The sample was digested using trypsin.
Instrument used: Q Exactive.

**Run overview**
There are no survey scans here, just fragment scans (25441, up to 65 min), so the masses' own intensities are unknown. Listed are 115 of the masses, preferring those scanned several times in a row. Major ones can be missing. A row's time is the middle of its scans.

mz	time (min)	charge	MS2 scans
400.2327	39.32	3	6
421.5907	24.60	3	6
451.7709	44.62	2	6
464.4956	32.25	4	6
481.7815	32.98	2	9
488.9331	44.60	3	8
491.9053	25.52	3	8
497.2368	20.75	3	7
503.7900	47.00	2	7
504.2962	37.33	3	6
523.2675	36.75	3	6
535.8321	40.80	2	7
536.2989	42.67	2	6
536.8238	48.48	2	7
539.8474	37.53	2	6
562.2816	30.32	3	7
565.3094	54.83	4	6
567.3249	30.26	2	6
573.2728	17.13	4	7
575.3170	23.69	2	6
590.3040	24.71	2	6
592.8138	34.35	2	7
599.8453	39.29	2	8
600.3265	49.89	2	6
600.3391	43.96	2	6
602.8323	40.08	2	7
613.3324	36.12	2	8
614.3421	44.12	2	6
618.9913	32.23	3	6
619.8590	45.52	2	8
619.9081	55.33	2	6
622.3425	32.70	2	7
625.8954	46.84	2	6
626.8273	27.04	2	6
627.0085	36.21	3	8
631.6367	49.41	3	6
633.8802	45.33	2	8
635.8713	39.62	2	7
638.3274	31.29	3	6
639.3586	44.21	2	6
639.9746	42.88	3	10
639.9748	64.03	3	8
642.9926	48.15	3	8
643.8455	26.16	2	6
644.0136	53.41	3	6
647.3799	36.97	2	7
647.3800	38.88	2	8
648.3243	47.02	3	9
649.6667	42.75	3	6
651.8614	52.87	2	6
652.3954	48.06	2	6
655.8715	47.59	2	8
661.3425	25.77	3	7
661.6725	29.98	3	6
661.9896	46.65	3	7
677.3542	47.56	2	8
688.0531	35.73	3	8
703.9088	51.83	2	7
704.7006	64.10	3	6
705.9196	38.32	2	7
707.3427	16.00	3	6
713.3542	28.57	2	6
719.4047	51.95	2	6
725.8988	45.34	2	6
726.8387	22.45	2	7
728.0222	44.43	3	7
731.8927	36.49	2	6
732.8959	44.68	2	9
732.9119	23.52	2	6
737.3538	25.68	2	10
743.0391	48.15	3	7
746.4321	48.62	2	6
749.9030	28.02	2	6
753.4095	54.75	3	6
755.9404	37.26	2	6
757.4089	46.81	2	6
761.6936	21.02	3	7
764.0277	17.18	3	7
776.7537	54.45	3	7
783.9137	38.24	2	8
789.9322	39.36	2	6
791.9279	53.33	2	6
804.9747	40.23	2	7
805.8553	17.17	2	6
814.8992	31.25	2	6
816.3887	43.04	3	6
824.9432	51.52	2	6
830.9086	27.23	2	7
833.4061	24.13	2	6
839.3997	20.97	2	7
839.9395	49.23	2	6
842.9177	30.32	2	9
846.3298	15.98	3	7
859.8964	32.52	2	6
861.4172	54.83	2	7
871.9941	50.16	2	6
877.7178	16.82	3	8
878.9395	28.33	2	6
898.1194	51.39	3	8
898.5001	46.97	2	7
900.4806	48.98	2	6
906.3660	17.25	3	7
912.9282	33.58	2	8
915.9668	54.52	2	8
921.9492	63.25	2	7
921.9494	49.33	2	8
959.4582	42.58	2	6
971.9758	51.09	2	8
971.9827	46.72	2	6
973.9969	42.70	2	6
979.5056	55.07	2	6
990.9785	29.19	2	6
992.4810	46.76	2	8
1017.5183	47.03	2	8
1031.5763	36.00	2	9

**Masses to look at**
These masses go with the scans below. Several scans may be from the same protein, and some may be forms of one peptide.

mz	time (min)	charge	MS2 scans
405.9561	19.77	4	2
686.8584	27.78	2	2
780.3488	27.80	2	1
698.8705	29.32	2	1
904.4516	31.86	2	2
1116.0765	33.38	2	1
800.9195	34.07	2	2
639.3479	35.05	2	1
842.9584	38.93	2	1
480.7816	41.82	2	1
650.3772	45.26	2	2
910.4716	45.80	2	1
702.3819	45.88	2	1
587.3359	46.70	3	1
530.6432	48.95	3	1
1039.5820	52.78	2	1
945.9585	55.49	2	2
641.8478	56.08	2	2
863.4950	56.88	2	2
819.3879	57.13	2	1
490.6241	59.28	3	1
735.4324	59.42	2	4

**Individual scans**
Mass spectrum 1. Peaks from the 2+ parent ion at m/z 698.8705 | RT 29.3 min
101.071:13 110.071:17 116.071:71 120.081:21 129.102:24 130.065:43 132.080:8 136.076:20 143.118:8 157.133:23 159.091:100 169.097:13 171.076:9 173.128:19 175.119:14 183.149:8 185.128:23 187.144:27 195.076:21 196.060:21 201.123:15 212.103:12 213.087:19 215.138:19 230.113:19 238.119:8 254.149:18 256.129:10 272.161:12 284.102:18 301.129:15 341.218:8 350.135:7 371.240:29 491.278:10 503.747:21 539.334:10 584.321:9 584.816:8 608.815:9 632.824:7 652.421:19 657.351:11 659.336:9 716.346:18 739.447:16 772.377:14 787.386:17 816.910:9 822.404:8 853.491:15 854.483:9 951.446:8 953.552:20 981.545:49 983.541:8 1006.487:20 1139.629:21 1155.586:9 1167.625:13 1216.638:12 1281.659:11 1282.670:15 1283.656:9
Candidate sequences:
* TVR[+14.0157]PALSNQWNP: 85%
* another sequence or form: 15%
Peaks accounted for:
mz,ion
101.07,Q immonium
116.07,y1
159.09,W immonium
173.13,a2
201.12,b2
212.10,y2-H2O
213.09,y2-NH3
230.11,y2
254.15,ALS-H2O internal
272.16,ALS internal
371.24,b3
491.28,b9++
539.33,b5
584.32,b10++
632.82,b11-NH3++
652.42,b6
739.45,b7
853.49,b8
953.55,a9
981.55,b9
1139.63,a10
1167.63,b10
1281.66,b11
1282.67,b11 13C

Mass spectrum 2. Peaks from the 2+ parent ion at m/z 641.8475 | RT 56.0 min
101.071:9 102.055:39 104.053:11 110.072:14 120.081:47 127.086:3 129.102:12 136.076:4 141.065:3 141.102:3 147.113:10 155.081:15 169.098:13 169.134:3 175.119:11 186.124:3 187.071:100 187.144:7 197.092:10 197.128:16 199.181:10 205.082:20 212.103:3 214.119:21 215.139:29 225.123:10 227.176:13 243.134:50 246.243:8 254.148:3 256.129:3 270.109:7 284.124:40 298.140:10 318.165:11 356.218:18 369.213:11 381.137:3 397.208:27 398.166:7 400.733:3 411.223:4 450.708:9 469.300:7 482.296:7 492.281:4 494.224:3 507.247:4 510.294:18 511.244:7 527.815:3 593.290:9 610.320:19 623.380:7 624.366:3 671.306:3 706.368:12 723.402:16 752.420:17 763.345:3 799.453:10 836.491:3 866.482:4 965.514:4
Candidate sequences:
* VNPGEILIEIEG: 99%
Peaks accounted for:
mz,ion
102.06,E immonium
186.12,a2
187.07,y2-H2O
197.09,b2-NH3
205.08,y2
214.12,b2
284.12,PGE internal
318.17,y3
356.22,EIL internal
397.21,PGEI internal
398.17,NPGE internal
469.30,EILI internal
510.29,PGEIL internal
593.29,b6-NH3
610.32,b6
706.37,b7-NH3
723.40,b7
836.49,b8

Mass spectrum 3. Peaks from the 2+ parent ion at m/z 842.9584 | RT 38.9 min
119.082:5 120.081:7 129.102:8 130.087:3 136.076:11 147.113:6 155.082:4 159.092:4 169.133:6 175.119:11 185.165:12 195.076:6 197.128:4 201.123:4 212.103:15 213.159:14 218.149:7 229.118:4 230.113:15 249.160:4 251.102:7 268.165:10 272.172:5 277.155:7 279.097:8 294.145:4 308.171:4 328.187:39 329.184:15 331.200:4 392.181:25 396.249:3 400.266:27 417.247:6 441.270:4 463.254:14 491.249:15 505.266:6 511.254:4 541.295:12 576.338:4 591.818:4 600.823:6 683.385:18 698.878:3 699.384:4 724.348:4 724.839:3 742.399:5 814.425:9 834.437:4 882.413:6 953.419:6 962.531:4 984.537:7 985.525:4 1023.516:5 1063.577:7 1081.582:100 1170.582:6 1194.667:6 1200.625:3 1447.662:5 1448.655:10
Candidate sequences:
* VLDYLPGLMPADKPR: 99%
Peaks accounted for:
mz,ion
136.08,Y immonium
155.08,PG internal
175.12,y1
185.17,a2
201.12,LD-CO internal
213.16,b2
229.12,LD internal
249.16,YL-CO internal
251.10,DY-CO internal
268.17,LPG internal
272.17,y2
277.16,YL internal
279.10,DY internal
328.19,b3
392.18,LDY internal
400.27,y3
463.25,a4
491.25,b4
505.27,LDYL internal
541.30,y10++
683.39,y6
814.43,y7
984.54,y9
1063.58,y10-H2O
1081.58,y10
1194.67,y11

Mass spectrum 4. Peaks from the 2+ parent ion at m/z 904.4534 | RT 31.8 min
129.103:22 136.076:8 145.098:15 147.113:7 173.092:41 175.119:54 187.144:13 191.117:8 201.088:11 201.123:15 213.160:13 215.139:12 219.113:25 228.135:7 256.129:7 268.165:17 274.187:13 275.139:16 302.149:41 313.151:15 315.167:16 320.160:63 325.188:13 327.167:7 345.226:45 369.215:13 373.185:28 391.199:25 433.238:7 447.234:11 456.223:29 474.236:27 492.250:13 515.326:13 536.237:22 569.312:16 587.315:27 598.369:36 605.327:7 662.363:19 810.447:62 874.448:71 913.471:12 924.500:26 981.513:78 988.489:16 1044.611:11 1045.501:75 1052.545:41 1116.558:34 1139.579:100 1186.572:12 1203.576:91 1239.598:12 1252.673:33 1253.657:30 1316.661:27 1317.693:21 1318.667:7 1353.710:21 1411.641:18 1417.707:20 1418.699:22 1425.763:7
Candidate sequences:
* TAFATLSAGNPDM[+15.9949]AVAVR: 99%
Peaks accounted for:
mz,ion
145.10,a2
173.09,b2
175.12,y1
187.14,TL-CO internal
191.12,AF-CO internal
201.12,LS internal
215.14,TL internal
219.11,AF internal
274.19,y2
302.15,b3-H2O
320.16,b3
345.23,y3
373.19,b4-H2O
391.20,b4
474.24,b5-H2O
492.25,b5
515.33,y5
587.32,b6-H2O
598.37,y6-CH4SO
605.33,b6
662.36,y6
810.45,y8-CH4SO
874.45,y8
981.51,y10-CH4SO
988.49,y9
1045.50,y10
1052.55,y11-CH4SO
1116.56,y11
1139.58,y12-CH4SO
1186.57,y12-NH3
1203.58,y12
1316.66,y13
1353.71,y14-CH4SO
1417.71,y14
1418.70,y14 13C

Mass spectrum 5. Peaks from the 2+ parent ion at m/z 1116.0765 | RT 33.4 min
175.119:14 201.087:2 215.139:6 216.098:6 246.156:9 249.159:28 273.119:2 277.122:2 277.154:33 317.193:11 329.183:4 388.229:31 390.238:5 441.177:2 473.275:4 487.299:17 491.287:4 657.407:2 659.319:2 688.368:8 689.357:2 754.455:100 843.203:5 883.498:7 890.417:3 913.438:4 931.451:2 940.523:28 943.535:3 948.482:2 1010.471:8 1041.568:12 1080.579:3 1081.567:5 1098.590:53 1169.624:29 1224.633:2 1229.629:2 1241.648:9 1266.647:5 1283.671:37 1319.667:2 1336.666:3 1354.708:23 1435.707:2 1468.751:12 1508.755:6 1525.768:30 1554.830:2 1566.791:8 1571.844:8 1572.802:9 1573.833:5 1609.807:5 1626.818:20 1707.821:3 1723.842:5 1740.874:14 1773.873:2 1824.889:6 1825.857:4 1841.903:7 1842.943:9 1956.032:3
Candidate sequences:
* YLLTNTGNANAGTGEPGLVAAAR: 99%
Peaks accounted for:
mz,ion
175.12,y1
215.14,LT internal
216.10,TN internal
246.16,y2
249.16,a2
273.12,NTG internal
277.15,b2
317.19,y3
329.18,LTN internal
388.23,y4
390.24,b3
473.28,b4-H2O
487.30,y5
491.29,b4
657.41,y7
688.37,b6-H2O
689.36,b6-NH3
754.46,y8
883.50,y9
931.45,b9-NH3
940.52,y10
948.48,b9
1041.57,y11
1080.58,y12-H2O
1081.57,y12-NH3
1098.59,y12
1169.62,y13
1266.65,y14-NH3
1283.67,y14
1354.71,y15
1468.75,y16
1508.76,y17-NH3
1525.77,y17
1609.81,y18-NH3
1626.82,y18
1723.84,y19-NH3
1740.87,y19
1824.89,y20-NH3
1841.90,y20

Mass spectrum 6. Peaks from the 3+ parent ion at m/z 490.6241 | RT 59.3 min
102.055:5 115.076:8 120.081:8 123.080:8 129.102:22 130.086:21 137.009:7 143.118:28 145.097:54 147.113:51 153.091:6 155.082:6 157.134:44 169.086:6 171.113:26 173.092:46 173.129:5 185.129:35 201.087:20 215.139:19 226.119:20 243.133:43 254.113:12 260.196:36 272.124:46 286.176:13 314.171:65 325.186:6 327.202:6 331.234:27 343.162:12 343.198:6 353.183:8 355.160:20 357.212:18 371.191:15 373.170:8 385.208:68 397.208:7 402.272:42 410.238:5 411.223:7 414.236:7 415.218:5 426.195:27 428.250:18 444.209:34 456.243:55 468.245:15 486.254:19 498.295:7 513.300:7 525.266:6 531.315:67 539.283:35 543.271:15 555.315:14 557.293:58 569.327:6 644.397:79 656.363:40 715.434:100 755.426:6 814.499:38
Candidate sequences: no peptide assigned

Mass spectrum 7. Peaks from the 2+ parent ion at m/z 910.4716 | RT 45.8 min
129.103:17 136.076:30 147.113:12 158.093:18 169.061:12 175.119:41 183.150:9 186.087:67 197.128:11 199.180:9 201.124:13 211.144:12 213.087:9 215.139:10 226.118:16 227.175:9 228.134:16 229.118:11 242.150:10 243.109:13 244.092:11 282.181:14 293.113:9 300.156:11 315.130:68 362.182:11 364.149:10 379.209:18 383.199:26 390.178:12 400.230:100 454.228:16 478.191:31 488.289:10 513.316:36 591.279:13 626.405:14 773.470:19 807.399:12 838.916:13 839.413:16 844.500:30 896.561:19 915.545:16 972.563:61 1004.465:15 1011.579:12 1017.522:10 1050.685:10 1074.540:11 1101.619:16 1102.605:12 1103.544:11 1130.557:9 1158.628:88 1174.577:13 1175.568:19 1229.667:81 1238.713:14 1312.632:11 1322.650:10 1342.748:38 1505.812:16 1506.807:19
Candidate sequences:
* NAEYLAGEGAAFLLPQR: 99%
Peaks accounted for:
mz,ion
136.08,Y immonium
158.09,a2
169.06,b2-NH3
175.12,y1
183.15,LP-CO internal
186.09,b2
199.18,LL-CO internal
211.14,LP internal
226.12,PQ internal
227.18,LL internal
242.15,LAG internal
244.09,GEG internal
293.11,EY internal
315.13,b3
364.15,AEY internal
400.23,y3
478.19,b4
513.32,y4
591.28,b5
626.41,y5
773.47,y6
844.50,y7
915.55,y8
972.56,y9
1158.63,y11
1229.67,y12
1342.75,y13
1505.81,y14
1506.81,y14 13C

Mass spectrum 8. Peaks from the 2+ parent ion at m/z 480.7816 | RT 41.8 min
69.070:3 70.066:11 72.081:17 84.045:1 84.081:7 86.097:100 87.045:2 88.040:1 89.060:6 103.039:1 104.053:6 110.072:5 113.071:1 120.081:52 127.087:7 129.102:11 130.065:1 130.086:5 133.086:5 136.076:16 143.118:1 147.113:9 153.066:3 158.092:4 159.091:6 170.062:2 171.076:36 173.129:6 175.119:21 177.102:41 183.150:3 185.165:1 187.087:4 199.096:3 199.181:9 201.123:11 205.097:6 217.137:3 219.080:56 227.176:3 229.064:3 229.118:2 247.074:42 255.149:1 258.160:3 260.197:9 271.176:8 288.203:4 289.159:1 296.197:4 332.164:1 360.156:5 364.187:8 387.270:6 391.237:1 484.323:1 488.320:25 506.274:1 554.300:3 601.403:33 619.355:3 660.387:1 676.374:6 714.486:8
Candidate sequences:
* DMILTVLR: 99%
Peaks accounted for:
mz,ion
72.08,V immonium
86.10,L/I immonium
88.04,a1
104.05,M immonium
158.09,y1-NH3
173.13,TV-CO internal
175.12,y1
199.18,IL-CO internal
201.12,TV internal
219.08,a2
227.18,IL internal
229.06,b2-H2O
247.07,b2
271.18,y2-NH3
288.20,y2
332.16,a3
360.16,b3
387.27,y3
488.32,y4
601.40,y5
714.49,y6

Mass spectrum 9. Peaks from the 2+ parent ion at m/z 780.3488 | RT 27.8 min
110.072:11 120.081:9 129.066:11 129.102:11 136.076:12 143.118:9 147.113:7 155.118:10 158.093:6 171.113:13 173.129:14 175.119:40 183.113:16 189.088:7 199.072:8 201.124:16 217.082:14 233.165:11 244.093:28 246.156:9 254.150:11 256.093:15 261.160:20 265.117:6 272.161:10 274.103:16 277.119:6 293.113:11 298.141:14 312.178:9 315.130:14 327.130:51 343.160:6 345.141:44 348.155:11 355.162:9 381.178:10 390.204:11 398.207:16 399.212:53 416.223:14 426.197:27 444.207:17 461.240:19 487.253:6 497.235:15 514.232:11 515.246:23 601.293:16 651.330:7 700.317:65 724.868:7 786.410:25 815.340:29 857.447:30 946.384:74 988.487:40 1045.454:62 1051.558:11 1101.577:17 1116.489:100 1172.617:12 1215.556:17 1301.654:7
Candidate sequences:
* AGDTVAVMDWDSHR: 99%
Peaks accounted for:
mz,ion
110.07,H immonium
129.07,b2
143.12,VA-CO internal
158.09,y1-NH3
171.11,VA internal
173.13,TV-CO internal
175.12,y1
183.11,TV-H2O internal
189.09,DT-CO internal
199.07,DT-H2O internal
201.12,TV internal
217.08,DT internal
244.09,b3
254.15,TVA-H2O internal
256.09,GDT-H2O internal
272.16,TVA internal
274.10,GDT internal
312.18,y2
327.13,b4-H2O
345.14,b4
399.21,y3
426.20,b5-H2O
444.21,b5
487.25,a6
497.24,b6-H2O
514.23,y4
515.25,b6
700.32,y5
815.34,y6
946.38,y7
1045.45,y8
1116.49,y9
1215.56,y10

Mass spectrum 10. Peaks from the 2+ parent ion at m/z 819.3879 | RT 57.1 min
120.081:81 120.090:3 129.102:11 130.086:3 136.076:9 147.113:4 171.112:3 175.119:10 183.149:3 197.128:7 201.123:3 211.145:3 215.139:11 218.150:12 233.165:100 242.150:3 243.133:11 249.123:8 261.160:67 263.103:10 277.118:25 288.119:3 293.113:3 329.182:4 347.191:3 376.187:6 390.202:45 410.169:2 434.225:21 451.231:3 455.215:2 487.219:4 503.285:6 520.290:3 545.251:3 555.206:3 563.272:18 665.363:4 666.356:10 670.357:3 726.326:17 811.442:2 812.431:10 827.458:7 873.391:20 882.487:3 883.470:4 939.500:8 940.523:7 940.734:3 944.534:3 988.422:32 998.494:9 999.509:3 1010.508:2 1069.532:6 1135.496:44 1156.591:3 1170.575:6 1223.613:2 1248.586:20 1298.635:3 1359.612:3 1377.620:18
Candidate sequences:
* LFELFDFYESEAK: 99%
Peaks accounted for:
mz,ion
120.08,F immonium
129.10,y1-H2O
130.09,y1-NH3
136.08,Y immonium
147.11,y1
201.12,y2-NH3
215.14,EL-CO internal
218.15,y2
233.17,a2
243.13,EL internal
249.12,FE-CO internal
261.16,b2
263.10,FD internal
277.12,FE internal
288.12,SEA internal
293.11,YE internal
329.18,y3-H2O
347.19,y3
376.19,LFD internal
390.20,b3
410.17,FDF internal
434.23,y4
503.29,b4
545.25,y5-H2O
555.21,DFYE internal
563.27,y5
726.33,y6
873.39,y7
988.42,y8
1135.50,y9
1248.59,y10
1359.61,y11-H2O
1377.62,y11

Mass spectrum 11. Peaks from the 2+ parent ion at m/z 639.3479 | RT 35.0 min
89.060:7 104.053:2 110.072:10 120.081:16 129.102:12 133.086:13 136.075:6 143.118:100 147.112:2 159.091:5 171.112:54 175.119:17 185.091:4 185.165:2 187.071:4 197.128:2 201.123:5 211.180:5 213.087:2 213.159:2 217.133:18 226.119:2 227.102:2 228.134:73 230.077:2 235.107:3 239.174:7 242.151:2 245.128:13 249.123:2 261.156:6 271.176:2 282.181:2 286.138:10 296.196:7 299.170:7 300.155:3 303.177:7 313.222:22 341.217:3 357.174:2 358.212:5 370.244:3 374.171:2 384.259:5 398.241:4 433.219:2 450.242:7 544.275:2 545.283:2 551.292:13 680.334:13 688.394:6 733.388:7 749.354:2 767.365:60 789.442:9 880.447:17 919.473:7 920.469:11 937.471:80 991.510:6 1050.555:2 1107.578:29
Candidate sequences:
* AVGLGLSETFGAR: 99%
Peaks accounted for:
mz,ion
120.08,F immonium
143.12,a2
171.11,b2
175.12,y1
201.12,LS internal
228.13,b3
249.12,TF internal
303.18,y3
313.22,a4
341.22,b4
370.24,a5
398.24,b5
433.22,y4-NH3
450.24,y4
545.28,y11-H2O++
551.29,y5
680.33,y6
749.35,y7-H2O
767.37,y7
880.45,y8
937.47,y9
1050.56,y10
1107.58,y11

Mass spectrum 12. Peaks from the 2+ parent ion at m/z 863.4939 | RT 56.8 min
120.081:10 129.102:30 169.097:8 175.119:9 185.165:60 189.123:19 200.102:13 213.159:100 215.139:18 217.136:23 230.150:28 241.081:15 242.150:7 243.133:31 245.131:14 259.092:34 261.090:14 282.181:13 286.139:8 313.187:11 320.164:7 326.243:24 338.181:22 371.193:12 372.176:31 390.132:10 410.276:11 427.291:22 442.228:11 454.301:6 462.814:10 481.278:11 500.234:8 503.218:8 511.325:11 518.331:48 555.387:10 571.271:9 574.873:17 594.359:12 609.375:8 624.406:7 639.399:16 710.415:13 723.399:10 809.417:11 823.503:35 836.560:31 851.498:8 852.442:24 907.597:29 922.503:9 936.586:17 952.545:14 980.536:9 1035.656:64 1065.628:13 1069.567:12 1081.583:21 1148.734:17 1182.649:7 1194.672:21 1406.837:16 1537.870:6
Candidate sequences:
* VLITKPAIAQLEEMLG: 99%
Peaks accounted for:
mz,ion
169.10,PA internal
185.17,a2
189.12,y2
200.10,AQ internal
213.16,b2
215.14,IT internal
217.14,ML-CO internal
230.15,TK internal
241.08,EE-H2O internal
242.15,QL internal
243.13,LE internal
245.13,ML internal
259.09,EE internal
261.09,EM internal
282.18,PAI internal
313.19,IAQ internal
320.16,y3
326.24,b3
371.19,QLE internal
372.18,LEE internal
390.13,EEM internal
410.28,KPAI internal
427.29,b4
442.23,AQLE internal
454.30,b9++
481.28,PAIAQ internal
500.23,QLEE internal
503.22,LEEM internal
518.33,b10++
555.39,b5
574.87,b11++
594.36,PAIAQL internal
639.40,b12++
836.56,b8
907.60,b9
1035.66,b10
1148.73,b11
1537.87,b14

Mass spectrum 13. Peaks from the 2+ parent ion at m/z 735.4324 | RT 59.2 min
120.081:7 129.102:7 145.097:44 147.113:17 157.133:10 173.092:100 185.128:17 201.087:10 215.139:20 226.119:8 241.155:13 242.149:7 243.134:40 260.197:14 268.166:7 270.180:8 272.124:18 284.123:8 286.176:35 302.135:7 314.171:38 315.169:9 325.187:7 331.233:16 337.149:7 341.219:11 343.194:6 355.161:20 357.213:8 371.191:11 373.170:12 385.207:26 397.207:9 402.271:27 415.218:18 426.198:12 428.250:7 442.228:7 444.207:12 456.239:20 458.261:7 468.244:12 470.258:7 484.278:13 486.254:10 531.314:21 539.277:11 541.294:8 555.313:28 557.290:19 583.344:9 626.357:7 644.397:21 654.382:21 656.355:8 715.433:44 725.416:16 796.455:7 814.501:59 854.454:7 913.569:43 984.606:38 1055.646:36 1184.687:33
Candidate sequences: unknown

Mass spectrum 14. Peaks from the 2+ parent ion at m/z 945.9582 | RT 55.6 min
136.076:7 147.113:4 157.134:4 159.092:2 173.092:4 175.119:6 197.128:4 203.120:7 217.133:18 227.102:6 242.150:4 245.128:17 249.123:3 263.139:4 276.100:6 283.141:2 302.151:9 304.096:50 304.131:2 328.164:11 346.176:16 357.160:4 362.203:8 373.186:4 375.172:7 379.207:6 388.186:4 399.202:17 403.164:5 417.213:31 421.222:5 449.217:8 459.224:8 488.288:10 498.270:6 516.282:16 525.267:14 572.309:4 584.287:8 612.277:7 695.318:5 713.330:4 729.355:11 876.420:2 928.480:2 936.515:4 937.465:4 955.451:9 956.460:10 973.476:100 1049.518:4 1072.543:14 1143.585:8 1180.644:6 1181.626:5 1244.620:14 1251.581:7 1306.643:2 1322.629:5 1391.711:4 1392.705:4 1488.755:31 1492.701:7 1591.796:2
Candidate sequences:
* GDMVPFTAVPFGFYTNK: 99%
Peaks accounted for:
mz,ion
136.08,Y immonium
147.11,y1
173.09,TA internal
197.13,VP internal
217.13,PF-CO internal
245.13,PF internal
249.12,FT internal
276.10,a3
302.15,PFG internal
304.10,b3
328.16,PFT-H2O internal
346.18,PFT internal
362.20,y3
375.17,a4
403.16,b4
417.21,PFTA internal
449.22,PFGF internal
516.28,PFTAV internal
525.27,y4
612.28,PFGFY internal
713.33,PFGFYT internal
729.36,y6
876.42,y7
973.48,y8
1072.54,y9
1143.59,y10
1244.62,y11
1488.76,y13

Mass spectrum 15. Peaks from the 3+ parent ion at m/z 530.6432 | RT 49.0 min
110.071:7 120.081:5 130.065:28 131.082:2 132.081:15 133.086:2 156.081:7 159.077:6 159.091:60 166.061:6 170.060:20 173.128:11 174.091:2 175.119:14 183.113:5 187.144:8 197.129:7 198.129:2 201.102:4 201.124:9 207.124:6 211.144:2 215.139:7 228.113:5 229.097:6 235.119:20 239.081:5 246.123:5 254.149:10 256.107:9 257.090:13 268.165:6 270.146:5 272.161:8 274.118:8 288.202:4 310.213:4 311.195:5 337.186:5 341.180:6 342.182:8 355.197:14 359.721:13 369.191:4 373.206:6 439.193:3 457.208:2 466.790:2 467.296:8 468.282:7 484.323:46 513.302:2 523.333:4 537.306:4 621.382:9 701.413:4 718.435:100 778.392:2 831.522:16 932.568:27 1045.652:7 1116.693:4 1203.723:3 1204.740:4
Candidate sequences:
* WSLSALTLPHPLVR: 99%
From: Ribosomal RNA large subunit methyltransferase H (rlmH, P67520)
Peaks accounted for:
mz,ion
110.07,H immonium
131.08,SA-CO internal
159.08,SA internal
159.09,W immonium
173.13,SL-CO internal
175.12,y1
183.11,SL-H2O internal
187.14,LT-CO internal
197.13,LT-H2O internal
201.12,SL internal
207.12,PH-CO internal
211.14,LP internal
215.14,LT internal
235.12,PH internal
246.12,a2
254.15,LSA-H2O internal
256.11,b2-H2O
272.16,LSA internal
274.12,b2
310.21,PLV internal
311.20,y5++
359.72,y6++
369.19,b3-H2O
373.21,SALT internal
466.79,y8++
467.30,y4-NH3
484.32,y4
523.33,y9++
621.38,y5
701.41,y6-NH3
718.44,y6
831.52,y7
932.57,y8
1045.65,y9
1116.69,y10
1203.72,y11

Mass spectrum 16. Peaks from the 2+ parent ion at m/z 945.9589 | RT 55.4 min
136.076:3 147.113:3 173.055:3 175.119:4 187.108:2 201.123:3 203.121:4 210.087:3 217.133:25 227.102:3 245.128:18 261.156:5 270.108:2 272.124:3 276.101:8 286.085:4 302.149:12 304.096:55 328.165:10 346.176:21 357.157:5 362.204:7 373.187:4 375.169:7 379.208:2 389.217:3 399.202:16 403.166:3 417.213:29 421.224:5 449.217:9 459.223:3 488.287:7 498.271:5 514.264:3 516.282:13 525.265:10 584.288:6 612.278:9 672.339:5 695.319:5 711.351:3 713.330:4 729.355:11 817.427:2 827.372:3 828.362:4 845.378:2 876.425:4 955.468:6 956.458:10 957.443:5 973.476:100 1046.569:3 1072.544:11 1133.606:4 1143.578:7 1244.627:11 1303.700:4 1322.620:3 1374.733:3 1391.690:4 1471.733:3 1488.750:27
Same precursor as scan 14 and at about the same time. Shared peaks include that scan's y4, y6, y7, y8, y9, y10, y11 and y13.
Candidate sequences:
* GDMVPFTAVPFGFYTNK: 99%
Peaks accounted for:
mz,ion
136.08,Y immonium
147.11,y1
173.06,b2
217.13,PF-CO internal
245.13,PF internal
261.16,y2
276.10,a3
286.09,b3-H2O
302.15,PFG internal
304.10,b3
328.17,PFT-H2O internal
346.18,PFT internal
362.20,y3
375.17,a4
403.17,b4
417.21,PFTA internal
449.22,PFGF internal
516.28,PFTAV internal
525.27,y4
612.28,PFGFY internal
672.34,y5
711.35,y6-H2O
713.33,PFGFYT internal
729.36,y6
876.43,y7
955.47,y8-H2O
956.46,y8-NH3
973.48,y8
1072.54,y9
1143.58,y10
1244.63,y11
1391.69,y12
1471.73,y13-NH3
1488.75,y13

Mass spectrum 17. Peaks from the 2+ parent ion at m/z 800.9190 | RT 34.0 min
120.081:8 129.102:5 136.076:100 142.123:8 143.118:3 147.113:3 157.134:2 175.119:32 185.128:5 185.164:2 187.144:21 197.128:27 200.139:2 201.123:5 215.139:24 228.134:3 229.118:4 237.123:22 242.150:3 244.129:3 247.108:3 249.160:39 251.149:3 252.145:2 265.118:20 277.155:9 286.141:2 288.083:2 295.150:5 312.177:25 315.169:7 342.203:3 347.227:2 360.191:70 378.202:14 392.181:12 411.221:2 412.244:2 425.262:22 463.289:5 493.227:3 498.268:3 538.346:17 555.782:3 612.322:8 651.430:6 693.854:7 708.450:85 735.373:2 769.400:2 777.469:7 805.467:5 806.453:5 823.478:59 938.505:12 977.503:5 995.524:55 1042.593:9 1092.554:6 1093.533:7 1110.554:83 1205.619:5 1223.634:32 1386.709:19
Candidate sequences:
* ITYIDGDN[+0.9840]GILLHR: 99%
Peaks accounted for:
mz,ion
136.08,Y immonium
175.12,y1
187.14,a2
197.13,b2-H2O
201.12,ID-CO internal
215.14,b2
229.12,ID internal
237.12,TY-CO internal
247.11,TY-H2O internal
249.16,YI-CO internal
251.15,LH internal
265.12,TY internal
277.16,YI internal
286.14,IDG internal
288.08,DGD internal
295.15,y2-NH3
312.18,y2
360.19,b3-H2O
378.20,b3
392.18,YID internal
412.24,y7++
425.26,y3
493.23,TYID internal
498.27,y9++
538.35,y4
555.78,y10++
612.32,y11++
651.43,y5
693.85,y12++
708.45,y6
735.37,y13-H2O++
806.45,y7-NH3
823.48,y7
938.51,y8
995.52,y9
1093.53,y10-NH3
1110.55,y10
1205.62,y11-H2O
1223.63,y11
1386.71,y12

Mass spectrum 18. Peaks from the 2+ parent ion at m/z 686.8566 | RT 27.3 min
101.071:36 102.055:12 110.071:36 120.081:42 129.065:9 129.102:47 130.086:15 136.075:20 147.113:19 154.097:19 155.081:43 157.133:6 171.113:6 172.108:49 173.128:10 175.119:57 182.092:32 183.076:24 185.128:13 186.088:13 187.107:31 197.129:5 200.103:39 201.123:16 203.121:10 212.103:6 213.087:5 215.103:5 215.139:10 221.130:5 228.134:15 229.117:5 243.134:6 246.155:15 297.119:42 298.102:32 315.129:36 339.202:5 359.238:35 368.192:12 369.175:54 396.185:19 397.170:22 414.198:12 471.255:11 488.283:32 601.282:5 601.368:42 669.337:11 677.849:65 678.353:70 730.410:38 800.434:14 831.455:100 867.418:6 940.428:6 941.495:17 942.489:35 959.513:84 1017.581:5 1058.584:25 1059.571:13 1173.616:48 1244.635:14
Candidate sequences:
* QADVQTEIELAR: 99%
Peaks accounted for:
mz,ion
101.07,a1
102.06,E immonium
157.13,LA-CO internal
172.11,a2
175.12,y1
182.09,b2-H2O
183.08,b2-NH3
185.13,LA internal
187.11,DV-CO internal
200.10,b2
215.10,DV internal
215.14,EI-CO internal
228.13,VQ internal
243.13,EI internal
246.16,y2
297.12,b3-H2O
298.10,b3-NH3
315.13,b3
359.24,y3
396.19,b4-H2O
397.17,b4-NH3
414.20,b4
471.26,y4-NH3
488.28,y4
601.37,y5
677.85,p-H2O++
678.35,p-H2O++ 13C
730.41,y6
831.46,y7
867.42,b8-H2O
941.50,y8-H2O
942.49,y8-NH3
959.51,y8
1058.58,y9
1173.62,y10
1244.64,y11

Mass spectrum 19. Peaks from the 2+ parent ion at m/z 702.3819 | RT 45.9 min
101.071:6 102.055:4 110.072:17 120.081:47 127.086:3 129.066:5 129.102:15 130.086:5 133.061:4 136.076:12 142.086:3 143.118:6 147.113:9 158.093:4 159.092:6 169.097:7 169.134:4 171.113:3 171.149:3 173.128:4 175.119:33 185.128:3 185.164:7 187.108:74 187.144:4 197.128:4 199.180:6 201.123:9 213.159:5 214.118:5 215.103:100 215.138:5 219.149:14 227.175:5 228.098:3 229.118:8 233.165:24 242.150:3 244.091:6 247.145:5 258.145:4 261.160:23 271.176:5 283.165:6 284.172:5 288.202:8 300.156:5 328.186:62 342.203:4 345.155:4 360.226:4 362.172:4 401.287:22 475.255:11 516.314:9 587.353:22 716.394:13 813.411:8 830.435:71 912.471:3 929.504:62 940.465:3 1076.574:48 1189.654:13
Candidate sequences:
* DVLFVNEADIIR: 99%
Peaks accounted for:
mz,ion
102.06,E immonium
120.08,F immonium
158.09,y1-NH3
175.12,y1
185.16,VL-CO internal
187.11,a2
199.18,II-CO internal
201.12,DI-CO internal
213.16,VL internal
214.12,VN internal
215.10,b2
219.15,FV-CO internal
227.18,II internal
229.12,DI internal
233.17,LF-CO internal
244.09,NE internal
247.15,FV internal
261.16,LF internal
271.18,y2-NH3
288.20,y2
300.16,ADI internal
328.19,b3
342.20,DII internal
360.23,VLF internal
401.29,y3
475.26,b4
516.31,y4
587.35,y5
716.39,y6
813.41,y7-NH3
830.44,y7
912.47,y8-NH3
929.50,y8
1076.57,y9
1189.65,y10

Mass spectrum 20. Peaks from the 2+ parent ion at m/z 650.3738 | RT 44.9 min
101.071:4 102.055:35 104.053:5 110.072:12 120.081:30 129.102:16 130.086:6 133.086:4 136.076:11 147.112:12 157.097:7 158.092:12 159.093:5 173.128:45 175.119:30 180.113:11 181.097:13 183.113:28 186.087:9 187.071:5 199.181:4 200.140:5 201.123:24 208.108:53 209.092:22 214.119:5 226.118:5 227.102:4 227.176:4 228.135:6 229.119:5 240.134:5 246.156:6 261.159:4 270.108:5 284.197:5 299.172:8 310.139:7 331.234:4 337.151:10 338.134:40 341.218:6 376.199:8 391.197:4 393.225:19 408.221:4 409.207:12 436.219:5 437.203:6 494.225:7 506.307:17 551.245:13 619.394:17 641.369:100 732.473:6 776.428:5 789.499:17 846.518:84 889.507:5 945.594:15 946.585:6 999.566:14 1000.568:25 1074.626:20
Candidate sequences:
* QPEVGGLIIFAR: 99%
Peaks accounted for:
mz,ion
101.07,a1
102.06,E immonium
120.08,F immonium
129.10,VG-CO internal
157.10,VG internal
158.09,y1-NH3
175.12,y1
199.18,LI-CO internal
201.12,EV-CO internal
208.11,b2-H2O
209.09,b2-NH3
214.12,VGG internal
226.12,b2
227.10,PE internal
227.18,LI internal
228.14,GGL internal
229.12,EV internal
246.16,y2
261.16,IF internal
284.20,GLI internal
337.15,b3-H2O
338.13,b3-NH3
341.22,GGLI internal
376.20,y3-NH3
393.23,y3
436.22,b4-H2O
437.20,b4-NH3
494.23,b5-NH3
506.31,y4
551.25,b6-NH3
619.39,y5
641.37,p-H2O++
732.47,y6
776.43,b8-H2O
789.50,y7
846.52,y8
889.51,b9-H2O
945.59,y9
1074.63,y10

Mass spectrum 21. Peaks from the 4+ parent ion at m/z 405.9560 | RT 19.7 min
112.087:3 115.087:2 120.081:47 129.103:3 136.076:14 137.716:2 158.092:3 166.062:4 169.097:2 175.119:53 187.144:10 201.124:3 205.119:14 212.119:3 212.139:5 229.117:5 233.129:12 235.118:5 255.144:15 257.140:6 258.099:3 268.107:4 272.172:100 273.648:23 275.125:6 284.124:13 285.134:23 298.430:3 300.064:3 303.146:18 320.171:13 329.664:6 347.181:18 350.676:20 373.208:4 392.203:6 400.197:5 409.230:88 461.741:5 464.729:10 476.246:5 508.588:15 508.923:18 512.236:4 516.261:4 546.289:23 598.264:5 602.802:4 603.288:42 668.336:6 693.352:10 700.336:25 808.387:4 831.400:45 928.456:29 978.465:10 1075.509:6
Candidate sequences:
* PYRPADIDFHHPR: 99%
Peaks accounted for:
mz,ion
112.09,R-NH3 immonium
120.08,F immonium
136.08,Y immonium
158.09,y1-NH3
169.10,PA internal
175.12,y1
201.12,DI-CO internal
205.12,y3++
229.12,DI internal
233.13,a2
235.12,HP internal
255.14,y2-NH3
257.14,FH-CO internal
272.17,y2
273.65,y4++
275.13,HH internal
284.12,PAD internal
285.13,FH internal
320.17,YR internal
347.18,y5++
350.68,b6++
392.20,y3-NH3
400.20,b3-NH3
409.23,y3
464.73,b8++
508.59,y12+++
508.92,y12+++ 13C
512.24,PADID internal
546.29,y4
602.80,y10++
693.35,y5
700.34,b6
808.39,y6
928.46,b8
1075.51,b9

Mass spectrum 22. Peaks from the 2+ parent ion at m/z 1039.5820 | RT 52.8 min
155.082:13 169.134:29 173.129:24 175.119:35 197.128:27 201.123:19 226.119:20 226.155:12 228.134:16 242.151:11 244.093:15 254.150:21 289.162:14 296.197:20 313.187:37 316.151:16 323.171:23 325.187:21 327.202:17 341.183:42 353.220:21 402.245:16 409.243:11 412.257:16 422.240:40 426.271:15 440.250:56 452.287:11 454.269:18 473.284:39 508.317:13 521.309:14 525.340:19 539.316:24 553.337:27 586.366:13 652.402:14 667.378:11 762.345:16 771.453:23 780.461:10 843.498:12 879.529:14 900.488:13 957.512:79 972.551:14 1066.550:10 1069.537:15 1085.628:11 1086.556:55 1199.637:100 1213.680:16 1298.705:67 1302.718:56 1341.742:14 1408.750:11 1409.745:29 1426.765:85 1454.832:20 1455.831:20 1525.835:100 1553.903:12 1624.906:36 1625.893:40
Candidate sequences:
* ISGPVVVQVLEGENAIALNR: 99%
Peaks accounted for:
mz,ion
155.08,GP internal
169.13,PV-CO internal
173.13,a2
175.12,y1
197.13,PV internal
201.12,b2
228.13,VQ internal
244.09,EN internal
254.15,GPV internal
289.16,y2
296.20,PVV internal
327.20,VVQ internal
341.18,SGPV internal
353.22,GPVV internal
402.25,y3
412.26,IALN internal
426.27,a5
454.27,b5
473.28,y4
525.34,a6
553.34,b6
586.37,y5
652.40,b7
771.45,y7
780.46,b8
879.53,b9
900.49,y8
957.51,y9
1069.54,y10-NH3
1086.56,y10
1199.64,y11
1298.71,y12
1408.75,y13-H2O
1409.75,y13-NH3
1426.77,y13
1525.84,y14
1624.91,y15

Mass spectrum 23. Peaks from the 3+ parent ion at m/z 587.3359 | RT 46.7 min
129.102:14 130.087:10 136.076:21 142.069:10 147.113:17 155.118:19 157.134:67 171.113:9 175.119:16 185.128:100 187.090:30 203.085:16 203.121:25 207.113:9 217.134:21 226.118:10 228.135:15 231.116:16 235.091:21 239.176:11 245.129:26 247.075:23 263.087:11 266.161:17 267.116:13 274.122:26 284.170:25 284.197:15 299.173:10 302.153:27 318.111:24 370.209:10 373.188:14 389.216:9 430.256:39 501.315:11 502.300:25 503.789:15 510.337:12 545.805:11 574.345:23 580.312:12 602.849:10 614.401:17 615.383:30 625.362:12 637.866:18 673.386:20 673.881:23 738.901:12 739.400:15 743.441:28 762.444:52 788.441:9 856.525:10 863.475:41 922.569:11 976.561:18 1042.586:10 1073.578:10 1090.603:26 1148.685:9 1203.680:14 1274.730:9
Candidate sequences:
* IAVMAALNITHDLLHK: 99%
Peaks accounted for:
mz,ion
129.10,y1-H2O
130.09,y1-NH3
147.11,y1
157.13,a2
185.13,b2
266.16,y2-H2O
274.12,MAA internal
284.17,y2
284.20,b3
299.17,ALN internal
302.15,AVM internal
370.21,AALN internal
373.19,AVMA internal
510.34,y4
545.81,y9++
625.36,y5
637.87,y11++
673.39,y12++
738.90,y13++
739.40,y13++ 13C
788.44,y14++
863.48,y7
976.56,y8
1073.58,y9-NH3
1090.60,y9
1203.68,y10
1274.73,y11

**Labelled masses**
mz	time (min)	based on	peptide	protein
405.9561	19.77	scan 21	PYRPADIDFHHPR	-
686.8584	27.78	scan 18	QADVQTEIELAR	-
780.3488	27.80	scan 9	AGDTVAVMDWDSHR	-
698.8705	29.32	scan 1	TVR[+14.0157]PALSNQWNP	-
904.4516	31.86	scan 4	TAFATLSAGNPDM[+15.9949]AVAVR	-
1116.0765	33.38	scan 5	YLLTNTGNANAGTGEPGLVAAAR	-
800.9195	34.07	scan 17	ITYIDGDN[+0.9840]GILLHR	-
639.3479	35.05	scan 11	AVGLGLSETFGAR	-
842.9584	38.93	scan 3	VLDYLPGLMPADKPR	-
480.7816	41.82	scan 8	DMILTVLR	-
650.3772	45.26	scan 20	QPEVGGLIIFAR	-
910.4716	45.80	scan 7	NAEYLAGEGAAFLLPQR	-
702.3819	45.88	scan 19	DVLFVNEADIIR	-
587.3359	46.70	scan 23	IAVMAALNITHDLLHK	-
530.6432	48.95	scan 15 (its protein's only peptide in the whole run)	WSLSALTLPHPLVR	rlmH (rests on one peptide)
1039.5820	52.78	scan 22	ISGPVVVQVLEGENAIALNR	-
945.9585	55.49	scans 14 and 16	GDMVPFTAVPFGFYTNK	-
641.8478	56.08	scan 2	VNPGEILIEIEG	-
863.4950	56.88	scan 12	VLITKPAIAQLEEMLG	-
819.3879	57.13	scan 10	LFELFDFYESEAK	-
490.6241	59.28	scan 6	unlabelled	-
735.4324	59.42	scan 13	unlabelled	-